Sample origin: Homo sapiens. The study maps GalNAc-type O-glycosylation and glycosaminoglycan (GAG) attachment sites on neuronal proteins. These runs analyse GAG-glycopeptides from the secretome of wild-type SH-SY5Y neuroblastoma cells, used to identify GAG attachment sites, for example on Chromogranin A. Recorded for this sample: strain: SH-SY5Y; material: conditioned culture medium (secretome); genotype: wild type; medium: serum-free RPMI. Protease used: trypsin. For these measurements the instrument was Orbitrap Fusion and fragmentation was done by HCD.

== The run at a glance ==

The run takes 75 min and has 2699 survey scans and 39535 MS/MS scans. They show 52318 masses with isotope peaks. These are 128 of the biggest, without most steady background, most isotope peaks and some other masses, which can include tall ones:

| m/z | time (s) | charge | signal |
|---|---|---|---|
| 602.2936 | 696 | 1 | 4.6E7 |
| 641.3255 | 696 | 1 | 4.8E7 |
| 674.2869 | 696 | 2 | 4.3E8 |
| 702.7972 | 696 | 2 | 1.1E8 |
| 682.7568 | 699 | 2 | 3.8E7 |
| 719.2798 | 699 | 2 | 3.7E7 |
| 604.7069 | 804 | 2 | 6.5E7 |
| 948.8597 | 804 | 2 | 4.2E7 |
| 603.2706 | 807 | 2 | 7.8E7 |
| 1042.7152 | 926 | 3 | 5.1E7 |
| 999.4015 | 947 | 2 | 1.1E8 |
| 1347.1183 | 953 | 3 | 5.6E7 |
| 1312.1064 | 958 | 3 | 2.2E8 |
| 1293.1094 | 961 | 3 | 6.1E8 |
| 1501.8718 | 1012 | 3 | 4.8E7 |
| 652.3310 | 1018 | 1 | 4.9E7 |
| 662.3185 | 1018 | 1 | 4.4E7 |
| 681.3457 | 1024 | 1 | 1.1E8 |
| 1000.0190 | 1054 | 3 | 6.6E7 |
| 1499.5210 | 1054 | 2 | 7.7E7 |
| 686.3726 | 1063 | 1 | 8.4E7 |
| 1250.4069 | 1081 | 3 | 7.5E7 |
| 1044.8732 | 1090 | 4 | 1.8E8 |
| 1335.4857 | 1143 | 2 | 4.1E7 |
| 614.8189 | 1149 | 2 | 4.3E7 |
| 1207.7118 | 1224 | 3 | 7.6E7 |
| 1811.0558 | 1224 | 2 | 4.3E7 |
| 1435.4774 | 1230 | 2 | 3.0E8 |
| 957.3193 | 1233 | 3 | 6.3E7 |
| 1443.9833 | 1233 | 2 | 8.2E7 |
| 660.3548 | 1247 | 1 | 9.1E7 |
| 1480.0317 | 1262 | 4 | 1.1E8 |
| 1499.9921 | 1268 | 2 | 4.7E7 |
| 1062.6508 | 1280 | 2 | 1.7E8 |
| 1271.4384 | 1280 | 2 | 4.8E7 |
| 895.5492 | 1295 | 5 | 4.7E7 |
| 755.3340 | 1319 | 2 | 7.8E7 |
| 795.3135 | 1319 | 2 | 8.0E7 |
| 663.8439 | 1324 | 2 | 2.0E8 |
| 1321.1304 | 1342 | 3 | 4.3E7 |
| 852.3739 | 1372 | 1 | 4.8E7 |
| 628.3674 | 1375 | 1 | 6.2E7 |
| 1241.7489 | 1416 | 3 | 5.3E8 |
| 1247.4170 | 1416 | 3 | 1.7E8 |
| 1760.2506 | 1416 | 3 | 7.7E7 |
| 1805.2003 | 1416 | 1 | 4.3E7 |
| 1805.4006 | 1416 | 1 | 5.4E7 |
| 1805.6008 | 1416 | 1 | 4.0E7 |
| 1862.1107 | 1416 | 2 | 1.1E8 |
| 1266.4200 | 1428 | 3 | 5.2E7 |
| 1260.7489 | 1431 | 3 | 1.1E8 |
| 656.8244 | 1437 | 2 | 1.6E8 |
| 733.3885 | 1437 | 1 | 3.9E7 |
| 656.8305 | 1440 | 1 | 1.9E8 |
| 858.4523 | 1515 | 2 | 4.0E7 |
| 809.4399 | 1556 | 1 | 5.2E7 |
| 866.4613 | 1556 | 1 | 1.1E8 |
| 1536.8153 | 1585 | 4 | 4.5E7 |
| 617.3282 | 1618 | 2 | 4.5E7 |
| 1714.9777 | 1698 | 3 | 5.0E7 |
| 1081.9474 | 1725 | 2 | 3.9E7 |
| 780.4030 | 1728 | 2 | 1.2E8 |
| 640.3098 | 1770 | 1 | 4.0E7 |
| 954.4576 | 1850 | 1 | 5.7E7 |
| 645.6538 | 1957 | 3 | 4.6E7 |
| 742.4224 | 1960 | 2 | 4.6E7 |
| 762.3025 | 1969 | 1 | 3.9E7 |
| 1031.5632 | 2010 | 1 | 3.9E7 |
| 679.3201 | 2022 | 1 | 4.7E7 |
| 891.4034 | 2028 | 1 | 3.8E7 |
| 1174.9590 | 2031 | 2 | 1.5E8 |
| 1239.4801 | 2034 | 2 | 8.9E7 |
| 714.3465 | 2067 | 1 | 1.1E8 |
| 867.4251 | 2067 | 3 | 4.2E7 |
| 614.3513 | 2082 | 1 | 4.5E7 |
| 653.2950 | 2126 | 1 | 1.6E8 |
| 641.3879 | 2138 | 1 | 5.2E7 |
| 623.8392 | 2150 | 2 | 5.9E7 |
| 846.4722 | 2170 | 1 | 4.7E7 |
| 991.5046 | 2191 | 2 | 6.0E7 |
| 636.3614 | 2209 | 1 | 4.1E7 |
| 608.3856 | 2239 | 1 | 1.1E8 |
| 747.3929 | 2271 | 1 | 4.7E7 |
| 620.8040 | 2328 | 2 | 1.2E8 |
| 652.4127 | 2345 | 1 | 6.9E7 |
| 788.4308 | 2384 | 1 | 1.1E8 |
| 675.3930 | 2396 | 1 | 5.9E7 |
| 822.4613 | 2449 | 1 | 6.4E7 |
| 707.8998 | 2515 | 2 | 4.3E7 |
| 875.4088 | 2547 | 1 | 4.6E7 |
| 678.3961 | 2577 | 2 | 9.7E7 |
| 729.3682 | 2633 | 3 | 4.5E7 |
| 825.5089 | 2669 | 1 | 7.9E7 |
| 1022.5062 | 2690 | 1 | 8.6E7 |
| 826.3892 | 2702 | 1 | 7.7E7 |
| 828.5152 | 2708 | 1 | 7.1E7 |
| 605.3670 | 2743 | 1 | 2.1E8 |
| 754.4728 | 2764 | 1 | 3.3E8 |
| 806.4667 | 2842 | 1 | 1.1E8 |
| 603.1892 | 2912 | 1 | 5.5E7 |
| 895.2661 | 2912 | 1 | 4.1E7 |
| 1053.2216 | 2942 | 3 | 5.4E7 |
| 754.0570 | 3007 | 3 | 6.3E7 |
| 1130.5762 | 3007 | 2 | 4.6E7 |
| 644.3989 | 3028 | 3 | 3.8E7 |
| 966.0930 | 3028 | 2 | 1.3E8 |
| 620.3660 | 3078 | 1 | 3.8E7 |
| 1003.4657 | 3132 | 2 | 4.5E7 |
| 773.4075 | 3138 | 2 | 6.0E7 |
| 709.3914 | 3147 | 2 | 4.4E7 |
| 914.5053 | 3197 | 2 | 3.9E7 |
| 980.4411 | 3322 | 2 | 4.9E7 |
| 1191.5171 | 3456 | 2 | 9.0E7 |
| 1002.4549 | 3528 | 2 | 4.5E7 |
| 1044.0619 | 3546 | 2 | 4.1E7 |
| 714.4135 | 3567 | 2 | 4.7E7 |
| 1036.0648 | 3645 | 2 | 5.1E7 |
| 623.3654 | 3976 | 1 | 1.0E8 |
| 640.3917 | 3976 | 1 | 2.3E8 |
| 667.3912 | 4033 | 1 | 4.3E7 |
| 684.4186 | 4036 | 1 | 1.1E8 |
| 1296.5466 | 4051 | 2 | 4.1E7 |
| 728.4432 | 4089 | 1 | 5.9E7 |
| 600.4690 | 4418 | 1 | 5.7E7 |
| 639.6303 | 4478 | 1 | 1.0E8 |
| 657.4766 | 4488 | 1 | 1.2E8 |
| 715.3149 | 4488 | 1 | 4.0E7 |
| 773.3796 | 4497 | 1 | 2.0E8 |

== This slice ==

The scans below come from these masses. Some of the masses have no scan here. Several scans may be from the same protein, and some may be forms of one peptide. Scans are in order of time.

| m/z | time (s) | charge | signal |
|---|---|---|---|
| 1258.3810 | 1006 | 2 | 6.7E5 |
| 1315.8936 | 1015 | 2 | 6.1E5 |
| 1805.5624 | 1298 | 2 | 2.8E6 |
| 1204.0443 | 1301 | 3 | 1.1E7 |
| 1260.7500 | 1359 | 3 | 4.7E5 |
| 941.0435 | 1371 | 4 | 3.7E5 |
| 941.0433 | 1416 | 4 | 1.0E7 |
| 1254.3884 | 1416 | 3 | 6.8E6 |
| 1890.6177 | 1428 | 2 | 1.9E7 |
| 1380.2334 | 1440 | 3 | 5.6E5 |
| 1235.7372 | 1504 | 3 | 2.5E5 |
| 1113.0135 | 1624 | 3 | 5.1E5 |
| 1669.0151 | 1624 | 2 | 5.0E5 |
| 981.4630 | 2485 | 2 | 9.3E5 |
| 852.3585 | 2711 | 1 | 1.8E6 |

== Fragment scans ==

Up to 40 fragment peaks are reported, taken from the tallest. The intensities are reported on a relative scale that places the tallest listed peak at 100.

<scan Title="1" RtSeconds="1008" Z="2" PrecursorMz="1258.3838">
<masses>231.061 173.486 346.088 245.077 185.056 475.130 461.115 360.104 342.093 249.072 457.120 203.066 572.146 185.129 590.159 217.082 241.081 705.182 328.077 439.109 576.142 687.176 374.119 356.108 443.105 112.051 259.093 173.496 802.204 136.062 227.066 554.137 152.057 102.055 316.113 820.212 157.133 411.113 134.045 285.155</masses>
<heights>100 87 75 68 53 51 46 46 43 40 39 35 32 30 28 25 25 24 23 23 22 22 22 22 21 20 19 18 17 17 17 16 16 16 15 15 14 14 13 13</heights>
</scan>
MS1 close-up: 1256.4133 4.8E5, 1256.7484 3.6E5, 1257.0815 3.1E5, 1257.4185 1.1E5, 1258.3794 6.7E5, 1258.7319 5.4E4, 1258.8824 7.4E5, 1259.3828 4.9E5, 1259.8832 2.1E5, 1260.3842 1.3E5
Peptide matches:
#1 LAADEDDDDDDEEDDDEDDDDD - 0.60
Source protein: Nucleophosmin (NPM1, P06748), if the peptide is right
Marked peaks: 134.045 -> y1 | 249.072 -> y2 | 185.129 -> b2 | 231.061 -> y2-18 | 346.088 -> y3-18 | 461.115 -> y4-18 | 576.142 -> y5-18 | 705.182 -> y6-18 | 820.212 -> y7-18 | 157.133 -> a2 | 316.113 -> internal ADE | 342.093 -> internal DED-18 | 356.108 -> internal DEE-18 | 360.104 -> internal DED | 374.119 -> internal DEE | 475.130 -> internal DEDD | 102.055 -> immonium E

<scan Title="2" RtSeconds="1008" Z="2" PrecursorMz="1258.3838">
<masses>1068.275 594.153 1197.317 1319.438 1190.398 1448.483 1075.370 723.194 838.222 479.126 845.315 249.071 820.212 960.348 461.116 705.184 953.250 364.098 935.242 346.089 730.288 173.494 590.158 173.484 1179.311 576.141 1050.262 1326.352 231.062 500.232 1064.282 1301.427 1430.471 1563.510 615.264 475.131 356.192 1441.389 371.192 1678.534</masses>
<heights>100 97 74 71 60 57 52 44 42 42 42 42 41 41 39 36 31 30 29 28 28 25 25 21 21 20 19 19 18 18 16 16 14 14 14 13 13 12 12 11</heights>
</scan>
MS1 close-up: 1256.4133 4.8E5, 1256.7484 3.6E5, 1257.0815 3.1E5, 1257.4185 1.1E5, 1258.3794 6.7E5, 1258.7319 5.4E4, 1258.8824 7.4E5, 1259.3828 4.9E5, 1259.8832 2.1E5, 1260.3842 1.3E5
Peptide matches:
#1 LAADEDDDDDDEEDDDEDDDDD - 0.99
Source protein: Nucleophosmin (NPM1, P06748)
Marked peaks: 249.071 -> y2 | 364.098 -> y3 | 479.126 -> y4 | 594.153 -> y5 | 723.194 -> y6 | 838.222 -> y7 | 953.250 -> y8 | 1068.275 -> y9 | 1197.317 -> y10 | 1326.352 -> y11 | 1441.389 -> y12 | 371.192 -> b4 | 500.232 -> b5 | 615.264 -> b6 | 730.288 -> b7 | 845.315 -> b8 | 960.348 -> b9 | 1075.370 -> b10 | 1190.398 -> b11 | 1319.438 -> b12 | 1448.483 -> b13 | 1563.510 -> b14 | 1678.534 -> b15 | 231.062 -> y2-18 | 346.089 -> y3-18 | 461.116 -> y4-18 | 576.141 -> y5-18 | 705.184 -> y6-18 | 820.212 -> y7-18 | 935.242 -> y8-18 | 1050.262 -> y9-18 | 1179.311 -> y10-18 | 1301.427 -> b12-18 | 1430.471 -> b13-18 | 475.131 -> internal DEDD

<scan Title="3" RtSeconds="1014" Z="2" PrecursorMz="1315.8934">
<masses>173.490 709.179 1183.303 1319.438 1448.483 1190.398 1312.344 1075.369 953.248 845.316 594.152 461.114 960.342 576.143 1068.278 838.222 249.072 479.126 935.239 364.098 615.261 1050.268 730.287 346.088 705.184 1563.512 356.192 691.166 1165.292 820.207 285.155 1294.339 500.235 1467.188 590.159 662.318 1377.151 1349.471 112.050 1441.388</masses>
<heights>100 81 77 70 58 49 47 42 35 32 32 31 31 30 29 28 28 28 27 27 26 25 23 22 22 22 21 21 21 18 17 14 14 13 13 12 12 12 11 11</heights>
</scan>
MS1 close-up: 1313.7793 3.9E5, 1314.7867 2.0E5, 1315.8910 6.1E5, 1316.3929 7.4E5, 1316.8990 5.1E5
Against scan 2, the neutral mass is about 115.02 Da heavier. Shared peaks include that scan's b11, b12, b13, b14, y2, y3, y4 and y5. Shifted by that mass: that scan's y6 to 838.222 (y7 here), y7 to 953.248 (y8 here), y8 to 1068.278 (y9 here), y9 to 1183.303 (y10 here), y10 to 1312.344 (y11 here).
Peptide matches:
#1 LAADEDDDDDDEEDDDEDDDDDD - 0.99
Source protein: Nucleophosmin (NPM1, P06748)
Marked peaks: 249.072 -> y2 | 364.098 -> y3 | 479.126 -> y4 | 594.152 -> y5 | 709.179 -> y6 | 838.222 -> y7 | 953.248 -> y8 | 1068.278 -> y9 | 1183.303 -> y10 | 1312.344 -> y11 | 1441.388 -> y12 | 500.235 -> b5 | 615.261 -> b6 | 730.287 -> b7 | 845.316 -> b8 | 960.342 -> b9 | 1075.369 -> b10 | 1190.398 -> b11 | 1319.438 -> b12 | 1448.483 -> b13 | 1563.512 -> b14 | 346.088 -> y3-18 | 461.114 -> y4-18 | 576.143 -> y5-18 | 691.166 -> y6-18 | 820.207 -> y7-18 | 935.239 -> y8-18 | 1050.268 -> y9-18 | 1165.292 -> y10-18 | 1294.339 -> y11-18

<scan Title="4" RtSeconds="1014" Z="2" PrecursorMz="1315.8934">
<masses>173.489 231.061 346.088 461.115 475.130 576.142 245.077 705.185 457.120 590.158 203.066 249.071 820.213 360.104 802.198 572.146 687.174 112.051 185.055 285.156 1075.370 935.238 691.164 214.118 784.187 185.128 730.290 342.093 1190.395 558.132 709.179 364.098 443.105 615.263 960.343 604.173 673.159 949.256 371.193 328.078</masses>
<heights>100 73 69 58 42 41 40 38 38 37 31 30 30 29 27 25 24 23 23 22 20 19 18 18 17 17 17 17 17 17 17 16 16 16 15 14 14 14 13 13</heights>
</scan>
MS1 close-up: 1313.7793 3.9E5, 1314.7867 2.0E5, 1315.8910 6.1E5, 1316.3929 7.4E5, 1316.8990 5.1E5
Same precursor as scan 3 and at about the same time. Recurring here: that scan's b6, b7, b9, b10, b11, y2, y3 and y6.
Peptide matches:
#1 LAADEDDDDDDEEDDDEDDDDDD - 0.90
Source protein: Nucleophosmin (NPM1, P06748)
Marked peaks: 249.071 -> y2 | 364.098 -> y3 | 709.179 -> y6 | 185.128 -> b2 | 371.193 -> b4 | 615.263 -> b6 | 730.290 -> b7 | 960.343 -> b9 | 1075.370 -> b10 | 1190.395 -> b11 | 231.061 -> y2-18 | 346.088 -> y3-18 | 461.115 -> y4-18 | 576.142 -> y5-18 | 691.164 -> y6-18 | 820.213 -> y7-18 | 935.238 -> y8-18 | 245.077 -> internal DE | 342.093 -> internal DED-18 | 360.104 -> internal DED | 475.130 -> internal DEDD

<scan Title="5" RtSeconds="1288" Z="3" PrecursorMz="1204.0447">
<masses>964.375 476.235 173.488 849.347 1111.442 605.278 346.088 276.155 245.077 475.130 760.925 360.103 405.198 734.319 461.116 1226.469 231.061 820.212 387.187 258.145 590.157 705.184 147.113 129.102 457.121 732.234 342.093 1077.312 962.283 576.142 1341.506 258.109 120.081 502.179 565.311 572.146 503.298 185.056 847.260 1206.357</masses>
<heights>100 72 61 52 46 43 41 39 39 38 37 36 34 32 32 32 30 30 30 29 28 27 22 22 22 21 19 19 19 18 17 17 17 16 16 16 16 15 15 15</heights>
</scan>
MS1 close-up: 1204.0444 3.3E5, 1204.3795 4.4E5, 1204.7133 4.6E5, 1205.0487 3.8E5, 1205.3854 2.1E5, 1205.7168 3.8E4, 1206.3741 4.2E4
Peptide matches:
#1 AADEDDDDDDEEDDDEDDDDDDFDDEEAEEK - 0.99
Source protein: Nucleophosmin (NPM1, P06748)
Marked peaks: 147.113 -> y1 | 276.155 -> y2 | 405.198 -> y3 | 476.235 -> y4 | 605.278 -> y5 | 734.319 -> y6 | 849.347 -> y7 | 964.375 -> y8 | 1111.442 -> y9 | 1226.469 -> y10 | 1341.506 -> y11 | 258.109 -> b3 | 502.179 -> b5 | 732.234 -> b7 | 847.260 -> b8 | 962.283 -> b9 | 1077.312 -> b10 | 1206.357 -> b11 | 129.102 -> y1-18 | 258.145 -> y2-18 | 387.187 -> y3-18 | 231.061 -> internal DD | 245.077 -> internal DE | 342.093 -> internal DED-18 | 346.088 -> internal DDD | 360.103 -> internal DED | 461.116 -> internal DDDD | 475.130 -> internal DEDD | 120.081 -> immonium F

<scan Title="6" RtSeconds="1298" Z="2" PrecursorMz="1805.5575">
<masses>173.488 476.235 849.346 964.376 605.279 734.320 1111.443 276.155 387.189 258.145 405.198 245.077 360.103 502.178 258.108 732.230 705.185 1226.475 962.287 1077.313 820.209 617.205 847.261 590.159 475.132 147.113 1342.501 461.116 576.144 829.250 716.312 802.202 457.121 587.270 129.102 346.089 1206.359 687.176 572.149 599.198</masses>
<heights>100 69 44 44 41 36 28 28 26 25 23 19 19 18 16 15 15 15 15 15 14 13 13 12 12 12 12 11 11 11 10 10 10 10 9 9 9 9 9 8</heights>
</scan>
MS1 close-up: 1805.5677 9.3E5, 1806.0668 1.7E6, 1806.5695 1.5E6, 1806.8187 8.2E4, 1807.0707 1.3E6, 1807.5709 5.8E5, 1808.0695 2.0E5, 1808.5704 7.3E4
The same neutral mass as scan 5, in a different charge state and at about the same time. Recurring here: that scan's y3, y4, y5, y6, y7, y8, y9 and y10.
Peptide matches:
#1 AADEDDDDDDEEDDDEDDDDDDFDDEEAEEK - 0.99
Source protein: Nucleophosmin (NPM1, P06748)
Marked peaks: 147.113 -> y1 | 276.155 -> y2 | 405.198 -> y3 | 476.235 -> y4 | 605.279 -> y5 | 734.320 -> y6 | 849.346 -> y7 | 964.376 -> y8 | 1111.443 -> y9 | 1226.475 -> y10 | 258.108 -> b3 | 502.178 -> b5 | 617.205 -> b6 | 732.230 -> b7 | 847.261 -> b8 | 962.287 -> b9 | 1077.313 -> b10 | 1206.359 -> b11 | 129.102 -> y1-18 | 258.145 -> y2-18 | 387.189 -> y3-18 | 587.270 -> y5-18 | 716.312 -> y6-18 | 599.198 -> b6-18 | 829.250 -> b8-18 | 245.077 -> internal DE | 346.089 -> internal DDD | 360.103 -> internal DED | 461.116 -> internal DDDD | 475.132 -> internal DEDD

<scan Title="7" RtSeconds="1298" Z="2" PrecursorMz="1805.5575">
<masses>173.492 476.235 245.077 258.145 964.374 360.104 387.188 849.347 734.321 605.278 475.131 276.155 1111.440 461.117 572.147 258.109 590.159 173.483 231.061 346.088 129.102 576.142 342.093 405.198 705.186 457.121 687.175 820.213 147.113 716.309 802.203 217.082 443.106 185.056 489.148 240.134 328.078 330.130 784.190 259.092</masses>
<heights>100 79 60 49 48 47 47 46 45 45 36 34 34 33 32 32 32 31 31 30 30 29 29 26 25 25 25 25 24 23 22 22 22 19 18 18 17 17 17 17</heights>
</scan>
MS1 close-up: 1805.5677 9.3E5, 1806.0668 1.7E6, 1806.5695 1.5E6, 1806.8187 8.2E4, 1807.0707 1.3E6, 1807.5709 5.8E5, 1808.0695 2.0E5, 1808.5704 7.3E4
Same precursor as scan 6 and at about the same time. Shared peaks include that scan's y2, y3, y4, y5, y6, y7, y8 and y9.
Peptide matches:
#1 AADEDDDDDDEEDDDEDDDDDDFDDEEAEEK - 0.90
Source protein: Nucleophosmin (NPM1, P06748)
Marked peaks: 147.113 -> y1 | 276.155 -> y2 | 405.198 -> y3 | 476.235 -> y4 | 605.278 -> y5 | 734.321 -> y6 | 849.347 -> y7 | 964.374 -> y8 | 1111.440 -> y9 | 258.109 -> b3 | 129.102 -> y1-18 | 258.145 -> y2-18 | 387.188 -> y3-18 | 716.309 -> y6-18 | 330.130 -> internal EEA | 342.093 -> internal DED-18 | 346.088 -> internal DDD | 360.104 -> internal DED | 461.117 -> internal DDDD | 475.131 -> internal DEDD | 489.148 -> internal DDEE

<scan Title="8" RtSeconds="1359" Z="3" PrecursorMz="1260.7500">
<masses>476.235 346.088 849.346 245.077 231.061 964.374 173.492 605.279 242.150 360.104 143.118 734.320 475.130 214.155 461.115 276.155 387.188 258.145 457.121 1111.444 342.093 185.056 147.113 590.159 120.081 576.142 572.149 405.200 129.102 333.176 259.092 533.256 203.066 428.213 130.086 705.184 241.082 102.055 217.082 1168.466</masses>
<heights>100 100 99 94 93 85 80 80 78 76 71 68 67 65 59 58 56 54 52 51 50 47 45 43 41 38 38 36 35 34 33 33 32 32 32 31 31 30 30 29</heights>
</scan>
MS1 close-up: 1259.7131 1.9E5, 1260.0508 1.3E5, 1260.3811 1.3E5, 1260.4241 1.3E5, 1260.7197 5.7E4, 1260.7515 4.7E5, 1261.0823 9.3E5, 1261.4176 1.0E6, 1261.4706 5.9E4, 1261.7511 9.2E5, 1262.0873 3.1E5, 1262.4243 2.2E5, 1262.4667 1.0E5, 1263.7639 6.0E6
Peptide matches:
#1 [Carbamidomethyl]-LAADEDDDDDDEEDDDEDDDDDDFDDEEAEEK - 0.30
Source protein: Nucleophosmin (NPM1, P06748), if the peptide is right
Marked peaks: 147.113 -> y1 | 276.155 -> y2 | 405.200 -> y3 | 476.235 -> y4 | 605.279 -> y5 | 734.320 -> y6 | 849.346 -> y7 | 964.374 -> y8 | 1111.444 -> y9 | 242.150 -> b2 | 428.213 -> b4 | 129.102 -> y1-18 | 130.086 -> y1-17 | 258.145 -> y2-18 | 387.188 -> y3-18 | 143.118 -> a1 | 214.155 -> a2 | 203.066 -> internal DD-28 | 217.082 -> internal DE-28 | 231.061 -> internal DD | 241.082 -> internal EE-18 | 245.077 -> internal DE | 259.092 -> internal EE | 342.093 -> internal DED-18 | 346.088 -> internal DDD | 360.104 -> internal DED | 461.115 -> internal DDDD | 475.130 -> internal DEDD | 102.055 -> immonium E | 120.081 -> immonium F

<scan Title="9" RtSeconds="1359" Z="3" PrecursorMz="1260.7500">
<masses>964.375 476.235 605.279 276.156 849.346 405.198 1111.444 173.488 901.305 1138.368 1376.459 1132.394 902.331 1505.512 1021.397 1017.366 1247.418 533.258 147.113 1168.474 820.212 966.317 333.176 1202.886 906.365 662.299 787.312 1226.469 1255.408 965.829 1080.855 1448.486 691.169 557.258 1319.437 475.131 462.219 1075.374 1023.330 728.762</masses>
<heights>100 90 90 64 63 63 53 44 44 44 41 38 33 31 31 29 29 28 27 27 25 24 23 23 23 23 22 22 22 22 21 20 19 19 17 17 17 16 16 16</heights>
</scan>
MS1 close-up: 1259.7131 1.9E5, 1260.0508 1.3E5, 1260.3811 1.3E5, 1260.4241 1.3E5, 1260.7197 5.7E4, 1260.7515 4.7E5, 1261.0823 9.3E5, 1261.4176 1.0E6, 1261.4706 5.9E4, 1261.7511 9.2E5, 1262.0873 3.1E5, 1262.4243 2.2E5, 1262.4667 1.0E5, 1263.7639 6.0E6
Peptide matches:
#1 [Carbamidomethyl]-LAADEDDDDDDEEDDDEDDDDDDFDDEEAEEK - 0.50
#2 LAADE[Carbamidomethyl]DDDDDDEEDDDEDDDDDDFDDEEAEEK - 0.05
#3 LAAD[Carbamidomethyl]EDDDDDDEEDDDEDDDDDDFDDEEAEEK - 0.05
Source protein: Nucleophosmin (NPM1, P06748), if the peptide is right
Marked peaks (best match): 147.113 -> y1 | 276.156 -> y2 | 405.198 -> y3 | 476.235 -> y4 | 605.279 -> y5 | 849.346 -> y7 | 964.375 -> y8 | 1111.444 -> y9 | 1226.469 -> y10 | 728.762 -> y12^2 | 901.305 -> y15^2 | 965.829 -> y16^2 | 1080.855 -> y18^2 | 1138.368 -> y19^2 | 1202.886 -> y20^2 | 557.258 -> b5 | 787.312 -> b7 | 902.331 -> b8 | 1017.366 -> b9 | 1132.394 -> b10 | 1247.418 -> b11 | 1376.459 -> b12 | 1505.512 -> b13 | 475.131 -> internal DEDD

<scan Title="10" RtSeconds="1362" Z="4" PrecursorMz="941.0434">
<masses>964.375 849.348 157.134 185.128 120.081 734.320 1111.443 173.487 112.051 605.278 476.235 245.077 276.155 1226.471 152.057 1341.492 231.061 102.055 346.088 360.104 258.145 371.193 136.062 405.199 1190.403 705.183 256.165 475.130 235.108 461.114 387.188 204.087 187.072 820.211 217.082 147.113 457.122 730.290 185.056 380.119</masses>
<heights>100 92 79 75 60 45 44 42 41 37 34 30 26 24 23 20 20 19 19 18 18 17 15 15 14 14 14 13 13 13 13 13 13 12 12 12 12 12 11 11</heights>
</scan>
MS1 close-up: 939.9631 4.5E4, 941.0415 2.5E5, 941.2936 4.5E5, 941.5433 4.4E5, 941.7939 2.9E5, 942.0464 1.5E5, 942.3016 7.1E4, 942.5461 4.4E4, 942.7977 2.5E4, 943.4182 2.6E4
Relative to scan 5, the neutral mass is about 151.03 Da heavier. Recurring here: scan 5's y4, y5, y6, y7, y8, y9, y10 and y11.
Peptide matches:
#1 LAADEDDDDDDEEDDDEDDDDDDFDDEEAEEK and a calcium ion in place of two protons (+37.947 Da), position not fixed by the fragments - 0.90
Source protein: Nucleophosmin (NPM1, P06748)
Marked peaks: 147.113 -> y1 | 276.155 -> y2 | 405.199 -> y3 | 476.235 -> y4 | 605.278 -> y5 | 734.320 -> y6 | 849.348 -> y7 | 964.375 -> y8 | 1111.443 -> y9 | 1226.471 -> y10 | 1341.492 -> y11 | 185.128 -> b2 | 256.165 -> b3 | 371.193 -> b4 | 730.290 -> b7 | 1190.403 -> b11 | 258.145 -> y2-18 | 387.188 -> y3-18 | 157.134 -> a2 | 187.072 -> internal AD | 217.082 -> internal DE-28 | 231.061 -> internal DD | 245.077 -> internal DE | 346.088 -> internal DDD | 360.104 -> internal DED | 461.114 -> internal DDDD | 475.130 -> internal DEDD | 102.055 -> immonium E | 120.081 -> immonium F

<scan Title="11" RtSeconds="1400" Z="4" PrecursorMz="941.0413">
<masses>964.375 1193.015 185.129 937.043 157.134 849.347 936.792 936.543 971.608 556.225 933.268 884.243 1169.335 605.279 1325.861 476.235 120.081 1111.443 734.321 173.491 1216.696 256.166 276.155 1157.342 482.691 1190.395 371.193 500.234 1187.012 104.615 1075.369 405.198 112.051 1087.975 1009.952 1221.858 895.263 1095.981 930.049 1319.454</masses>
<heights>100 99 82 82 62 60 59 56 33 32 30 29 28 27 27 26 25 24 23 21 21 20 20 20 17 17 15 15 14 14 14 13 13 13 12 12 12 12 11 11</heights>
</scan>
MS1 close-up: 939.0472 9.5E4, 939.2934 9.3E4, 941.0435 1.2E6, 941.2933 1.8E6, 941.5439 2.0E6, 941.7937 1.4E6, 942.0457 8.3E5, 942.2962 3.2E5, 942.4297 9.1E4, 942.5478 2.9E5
Same precursor as scan 10. A modification may sit on another residue here, which would move the fragments between the two sites. Shared peaks include that scan's y2, y3, y4, y5, y6, y7, y8 and y9.
Peptide matches:
#1 LAADEDDDDDDEEDDDEDDDDDDFDDEEAEEK with a calcium ion in place of two protons (+37.947 Da) (unlocalised) - 0.90
Source protein: Nucleophosmin (NPM1, P06748)
Marked peaks: 276.155 -> y2 | 405.198 -> y3 | 476.235 -> y4 | 605.279 -> y5 | 734.321 -> y6 | 849.347 -> y7 | 964.375 -> y8 | 482.691 -> y8^2 | 1111.443 -> y9 | 556.225 -> y9^2 | 1157.342 -> y19^2 | 1221.858 -> y20^2 | 185.129 -> b2 | 256.166 -> b3 | 371.193 -> b4 | 500.234 -> b5 | 1075.369 -> b10 | 1190.395 -> b11 | 157.134 -> a2 | 936.543 -> precursor-18^4 | 936.792 -> precursor-17^4 | 120.081 -> immonium F | 937.043 -> precursor-17^4+i

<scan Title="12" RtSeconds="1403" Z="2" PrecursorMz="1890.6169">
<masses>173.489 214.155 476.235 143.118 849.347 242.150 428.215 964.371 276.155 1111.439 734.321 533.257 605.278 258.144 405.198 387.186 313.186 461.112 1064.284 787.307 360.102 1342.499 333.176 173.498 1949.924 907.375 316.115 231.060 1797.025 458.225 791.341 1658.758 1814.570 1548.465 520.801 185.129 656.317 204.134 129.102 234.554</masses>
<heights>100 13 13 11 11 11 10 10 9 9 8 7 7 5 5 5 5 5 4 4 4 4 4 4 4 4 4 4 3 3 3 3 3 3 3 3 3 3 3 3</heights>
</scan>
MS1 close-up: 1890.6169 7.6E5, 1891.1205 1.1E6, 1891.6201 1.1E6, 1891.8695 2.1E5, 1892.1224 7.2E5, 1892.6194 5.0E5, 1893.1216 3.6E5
Peptide matches:
#1 [Carbamidomethyl]-LAADEDDDDDDEEDDDEDDDDDDFDDEEAEEK - 0.35
Source protein: Nucleophosmin (NPM1, P06748), if the peptide is right
Marked peaks: 276.155 -> y2 | 405.198 -> y3 | 476.235 -> y4 | 605.278 -> y5 | 734.321 -> y6 | 849.347 -> y7 | 964.371 -> y8 | 1111.439 -> y9 | 242.150 -> b2 | 313.186 -> b3 | 428.215 -> b4 | 787.307 -> b7 | 129.102 -> y1-18 | 258.144 -> y2-18 | 387.186 -> y3-18 | 458.225 -> y4-18 | 143.118 -> a1 | 214.155 -> a2 | 231.060 -> internal DD | 316.115 -> internal ADE | 360.102 -> internal DED | 461.112 -> internal DDDD

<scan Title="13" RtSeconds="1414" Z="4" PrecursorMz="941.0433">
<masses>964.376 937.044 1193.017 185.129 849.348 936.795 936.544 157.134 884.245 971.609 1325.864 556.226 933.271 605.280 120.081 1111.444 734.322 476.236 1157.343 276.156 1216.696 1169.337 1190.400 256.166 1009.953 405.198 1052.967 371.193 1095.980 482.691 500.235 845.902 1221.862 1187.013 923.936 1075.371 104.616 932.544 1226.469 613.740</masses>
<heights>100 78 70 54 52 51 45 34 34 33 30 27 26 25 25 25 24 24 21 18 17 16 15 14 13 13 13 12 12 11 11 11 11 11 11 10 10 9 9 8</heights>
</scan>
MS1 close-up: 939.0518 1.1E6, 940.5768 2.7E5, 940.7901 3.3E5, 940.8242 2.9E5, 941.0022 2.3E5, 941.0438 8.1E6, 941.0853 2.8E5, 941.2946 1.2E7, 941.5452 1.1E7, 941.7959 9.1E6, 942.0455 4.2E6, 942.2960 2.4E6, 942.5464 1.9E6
Same precursor as scan 10. A modification may sit on another residue here, which would move the fragments between the two sites. Shared peaks include that scan's y3, y4, y5, y6, y7, y8, y9 and y10.
Peptide matches:
#1 LAADEDDDDDDEEDDDEDDDDDDFDDEEAEEK with a calcium ion in place of two protons (+37.947 Da); the site is not settled - 0.90
Source protein: Nucleophosmin (NPM1, P06748)
Marked peaks: 276.156 -> y2 | 405.198 -> y3 | 476.236 -> y4 | 605.280 -> y5 | 734.322 -> y6 | 849.348 -> y7 | 964.376 -> y8 | 482.691 -> y8^2 | 1111.444 -> y9 | 556.226 -> y9^2 | 1226.469 -> y10 | 613.740 -> y10^2 | 1157.343 -> y19^2 | 1221.862 -> y20^2 | 185.129 -> b2 | 256.166 -> b3 | 371.193 -> b4 | 500.235 -> b5 | 1075.371 -> b10 | 1190.400 -> b11 | 157.134 -> a2 | 936.544 -> precursor-18^4 | 936.795 -> precursor-17^4 | 120.081 -> immonium F | 937.044 -> precursor-17^4+i

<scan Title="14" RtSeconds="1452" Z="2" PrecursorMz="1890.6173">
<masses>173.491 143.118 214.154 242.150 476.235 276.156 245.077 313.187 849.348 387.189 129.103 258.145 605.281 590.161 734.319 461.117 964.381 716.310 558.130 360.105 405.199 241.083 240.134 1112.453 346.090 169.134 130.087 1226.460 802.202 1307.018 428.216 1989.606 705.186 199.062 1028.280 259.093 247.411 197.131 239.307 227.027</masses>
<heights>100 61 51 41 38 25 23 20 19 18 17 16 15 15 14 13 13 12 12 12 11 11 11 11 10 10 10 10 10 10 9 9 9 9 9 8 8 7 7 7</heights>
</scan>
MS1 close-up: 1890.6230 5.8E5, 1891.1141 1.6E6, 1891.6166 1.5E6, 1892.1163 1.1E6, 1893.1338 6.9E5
Peptide matches:
#1 [Carbamidomethyl]-LAADEDDDDDDEEDDDEDDDDDDFDDEEAEEK - 0.35
Source protein: Nucleophosmin (NPM1, P06748), if the peptide is right
Marked peaks: 276.156 -> y2 | 405.199 -> y3 | 476.235 -> y4 | 605.281 -> y5 | 734.319 -> y6 | 849.348 -> y7 | 964.381 -> y8 | 1226.460 -> y10 | 242.150 -> b2 | 313.187 -> b3 | 428.216 -> b4 | 129.103 -> y1-18 | 130.087 -> y1-17 | 258.145 -> y2-18 | 387.189 -> y3-18 | 716.310 -> y6-18 | 143.118 -> a1 | 214.154 -> a2 | 241.083 -> internal EE-18 | 245.077 -> internal DE | 259.093 -> internal EE | 346.090 -> internal DDD | 360.105 -> internal DED | 461.117 -> internal DDDD

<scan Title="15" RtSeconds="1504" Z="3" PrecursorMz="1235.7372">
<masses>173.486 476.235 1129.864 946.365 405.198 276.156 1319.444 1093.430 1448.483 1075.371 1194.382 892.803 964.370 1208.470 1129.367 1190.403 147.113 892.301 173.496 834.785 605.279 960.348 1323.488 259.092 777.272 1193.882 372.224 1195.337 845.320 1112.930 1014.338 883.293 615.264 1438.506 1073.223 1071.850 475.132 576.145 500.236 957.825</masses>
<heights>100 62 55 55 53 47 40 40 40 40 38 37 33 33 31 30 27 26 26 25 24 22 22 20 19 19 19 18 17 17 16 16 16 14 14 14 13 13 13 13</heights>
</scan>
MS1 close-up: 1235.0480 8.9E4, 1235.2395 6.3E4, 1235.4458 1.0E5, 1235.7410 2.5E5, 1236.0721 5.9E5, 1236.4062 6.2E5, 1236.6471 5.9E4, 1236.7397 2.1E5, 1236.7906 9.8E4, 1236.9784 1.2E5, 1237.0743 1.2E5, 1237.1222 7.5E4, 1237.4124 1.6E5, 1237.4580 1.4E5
Peptide matches:
#1 LAADEDDDDDDEEDDDEDDDDDDFD[Dehydrated]DEEAEEK - 0.40
#2 LAADEDDDDDDEEDDDEDDDDDDFDD[Dehydrated]EEAEEK - 0.40
#3 LAADEDDDDDDEEDDDEDDDDDDFDDE[Dehydrated]EAEEK - 0.05
Source protein: Nucleophosmin (NPM1, P06748)
Marked peaks (best match): 147.113 -> y1 | 276.156 -> y2 | 405.198 -> y3 | 476.235 -> y4 | 605.279 -> y5 | 946.365 -> y8 | 1093.430 -> y9 | 1208.470 -> y10 | 1323.488 -> y11 | 1438.506 -> y12 | 777.272 -> y13^2 | 834.785 -> y14^2 | 892.301 -> y15^2 | 1014.338 -> y17^2 | 1071.850 -> y18^2 | 1129.367 -> y19^2 | 1193.882 -> y20^2 | 500.236 -> b5 | 615.264 -> b6 | 845.320 -> b8 | 960.348 -> b9 | 1075.371 -> b10 | 1190.403 -> b11 | 1319.444 -> b12 | 1448.483 -> b13 | 883.293 -> y15-18^2 | 259.092 -> internal EE | 475.132 -> internal DEDD | 892.803 -> y15^2+i | 1129.864 -> y19^2+i | 1194.382 -> y20^2+i

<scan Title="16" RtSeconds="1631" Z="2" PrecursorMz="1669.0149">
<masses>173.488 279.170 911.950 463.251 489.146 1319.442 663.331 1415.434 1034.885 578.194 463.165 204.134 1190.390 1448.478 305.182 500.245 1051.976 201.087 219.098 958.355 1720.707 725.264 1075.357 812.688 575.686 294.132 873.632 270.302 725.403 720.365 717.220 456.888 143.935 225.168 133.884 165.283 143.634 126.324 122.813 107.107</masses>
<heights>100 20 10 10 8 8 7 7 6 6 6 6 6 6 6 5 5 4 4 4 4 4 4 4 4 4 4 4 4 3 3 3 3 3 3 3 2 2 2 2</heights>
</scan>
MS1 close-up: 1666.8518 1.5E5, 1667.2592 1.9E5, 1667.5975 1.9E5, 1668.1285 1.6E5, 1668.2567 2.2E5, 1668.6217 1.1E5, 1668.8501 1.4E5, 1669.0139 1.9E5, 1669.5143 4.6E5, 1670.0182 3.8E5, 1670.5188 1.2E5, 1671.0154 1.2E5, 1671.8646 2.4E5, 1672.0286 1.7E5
Compared with scan 3, the neutral mass is about 706.24 Da heavier. Shared peaks include scan 3's b5, b10, b11, b12 and b13. Moved by the same mass: that scan's y6 to 1415.434 (y12 here).
Peptide matches:
#1 LAADEDDDDDDEEDDDEDDDDDDFDDEEA - 0.90
Source protein: Nucleophosmin (NPM1, P06748)
Marked peaks: 219.098 -> y2 | 463.165 -> y4 | 578.194 -> y5 | 725.264 -> y6 | 1415.434 -> y12 | 500.245 -> b5 | 1075.357 -> b10 | 1190.390 -> b11 | 1319.442 -> b12 | 1448.478 -> b13 | 201.087 -> y2-18 | 489.146 -> internal DDEE

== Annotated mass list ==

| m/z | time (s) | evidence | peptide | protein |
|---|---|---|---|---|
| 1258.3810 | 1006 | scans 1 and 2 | LAADEDDDDDDEEDDDEDDDDD | NPM1 |
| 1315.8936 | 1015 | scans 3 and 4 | LAADEDDDDDDEEDDDEDDDDDD | NPM1 |
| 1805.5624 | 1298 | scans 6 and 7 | AADEDDDDDDEEDDDEDDDDDDFDDEEAEEK | NPM1 |
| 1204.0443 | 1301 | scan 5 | AADEDDDDDDEEDDDEDDDDDDFDDEEAEEK | NPM1 |
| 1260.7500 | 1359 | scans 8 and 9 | [Carbamidomethyl]-LAADEDDDDDDEEDDDEDDDDDDFDDEEAEEK (only a guess) | NPM1, if the peptide is right |
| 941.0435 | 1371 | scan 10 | LAADEDDDDDDEEDDDEDDDDDDFDDEEAEEK, carrying a calcium ion in place of two protons (+37.947 Da) at an undetermined site | NPM1 |
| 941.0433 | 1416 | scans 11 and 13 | LAADEDDDDDDEEDDDEDDDDDDFDDEEAEEK plus a calcium ion in place of two protons (+37.947 Da), site not determined | NPM1 |
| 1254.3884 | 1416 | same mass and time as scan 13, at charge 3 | LAADEDDDDDDEEDDDEDDDDDDFDDEEAEEK and a calcium ion in place of two protons (+37.947 Da), position not fixed by the fragments | NPM1 |
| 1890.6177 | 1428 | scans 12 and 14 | [Carbamidomethyl]-LAADEDDDDDDEEDDDEDDDDDDFDDEEAEEK (only a guess) | NPM1, if the peptide is right |
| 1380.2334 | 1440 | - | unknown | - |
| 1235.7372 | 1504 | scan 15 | LAADEDDDDDDEEDDDEDDDDDDFD[Dehydrated]DEEAEEK (site uncertain) | NPM1 |
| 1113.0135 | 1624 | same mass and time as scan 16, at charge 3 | LAADEDDDDDDEEDDDEDDDDDDFDDEEA | NPM1 |
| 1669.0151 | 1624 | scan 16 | LAADEDDDDDDEEDDDEDDDDDDFDDEEA | NPM1 |
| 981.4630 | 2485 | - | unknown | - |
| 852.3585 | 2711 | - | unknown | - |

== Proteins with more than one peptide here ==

- Scans 2, 3, 4, 5, 6, 7, 10, 11, 13, 15 and 16: 5 peptides of Nucleophosmin (NPM1, P06748). These scans cover residues 158-189 of its 294 residues. Scans 1, 8, 9, 12 and 14 may belong here too.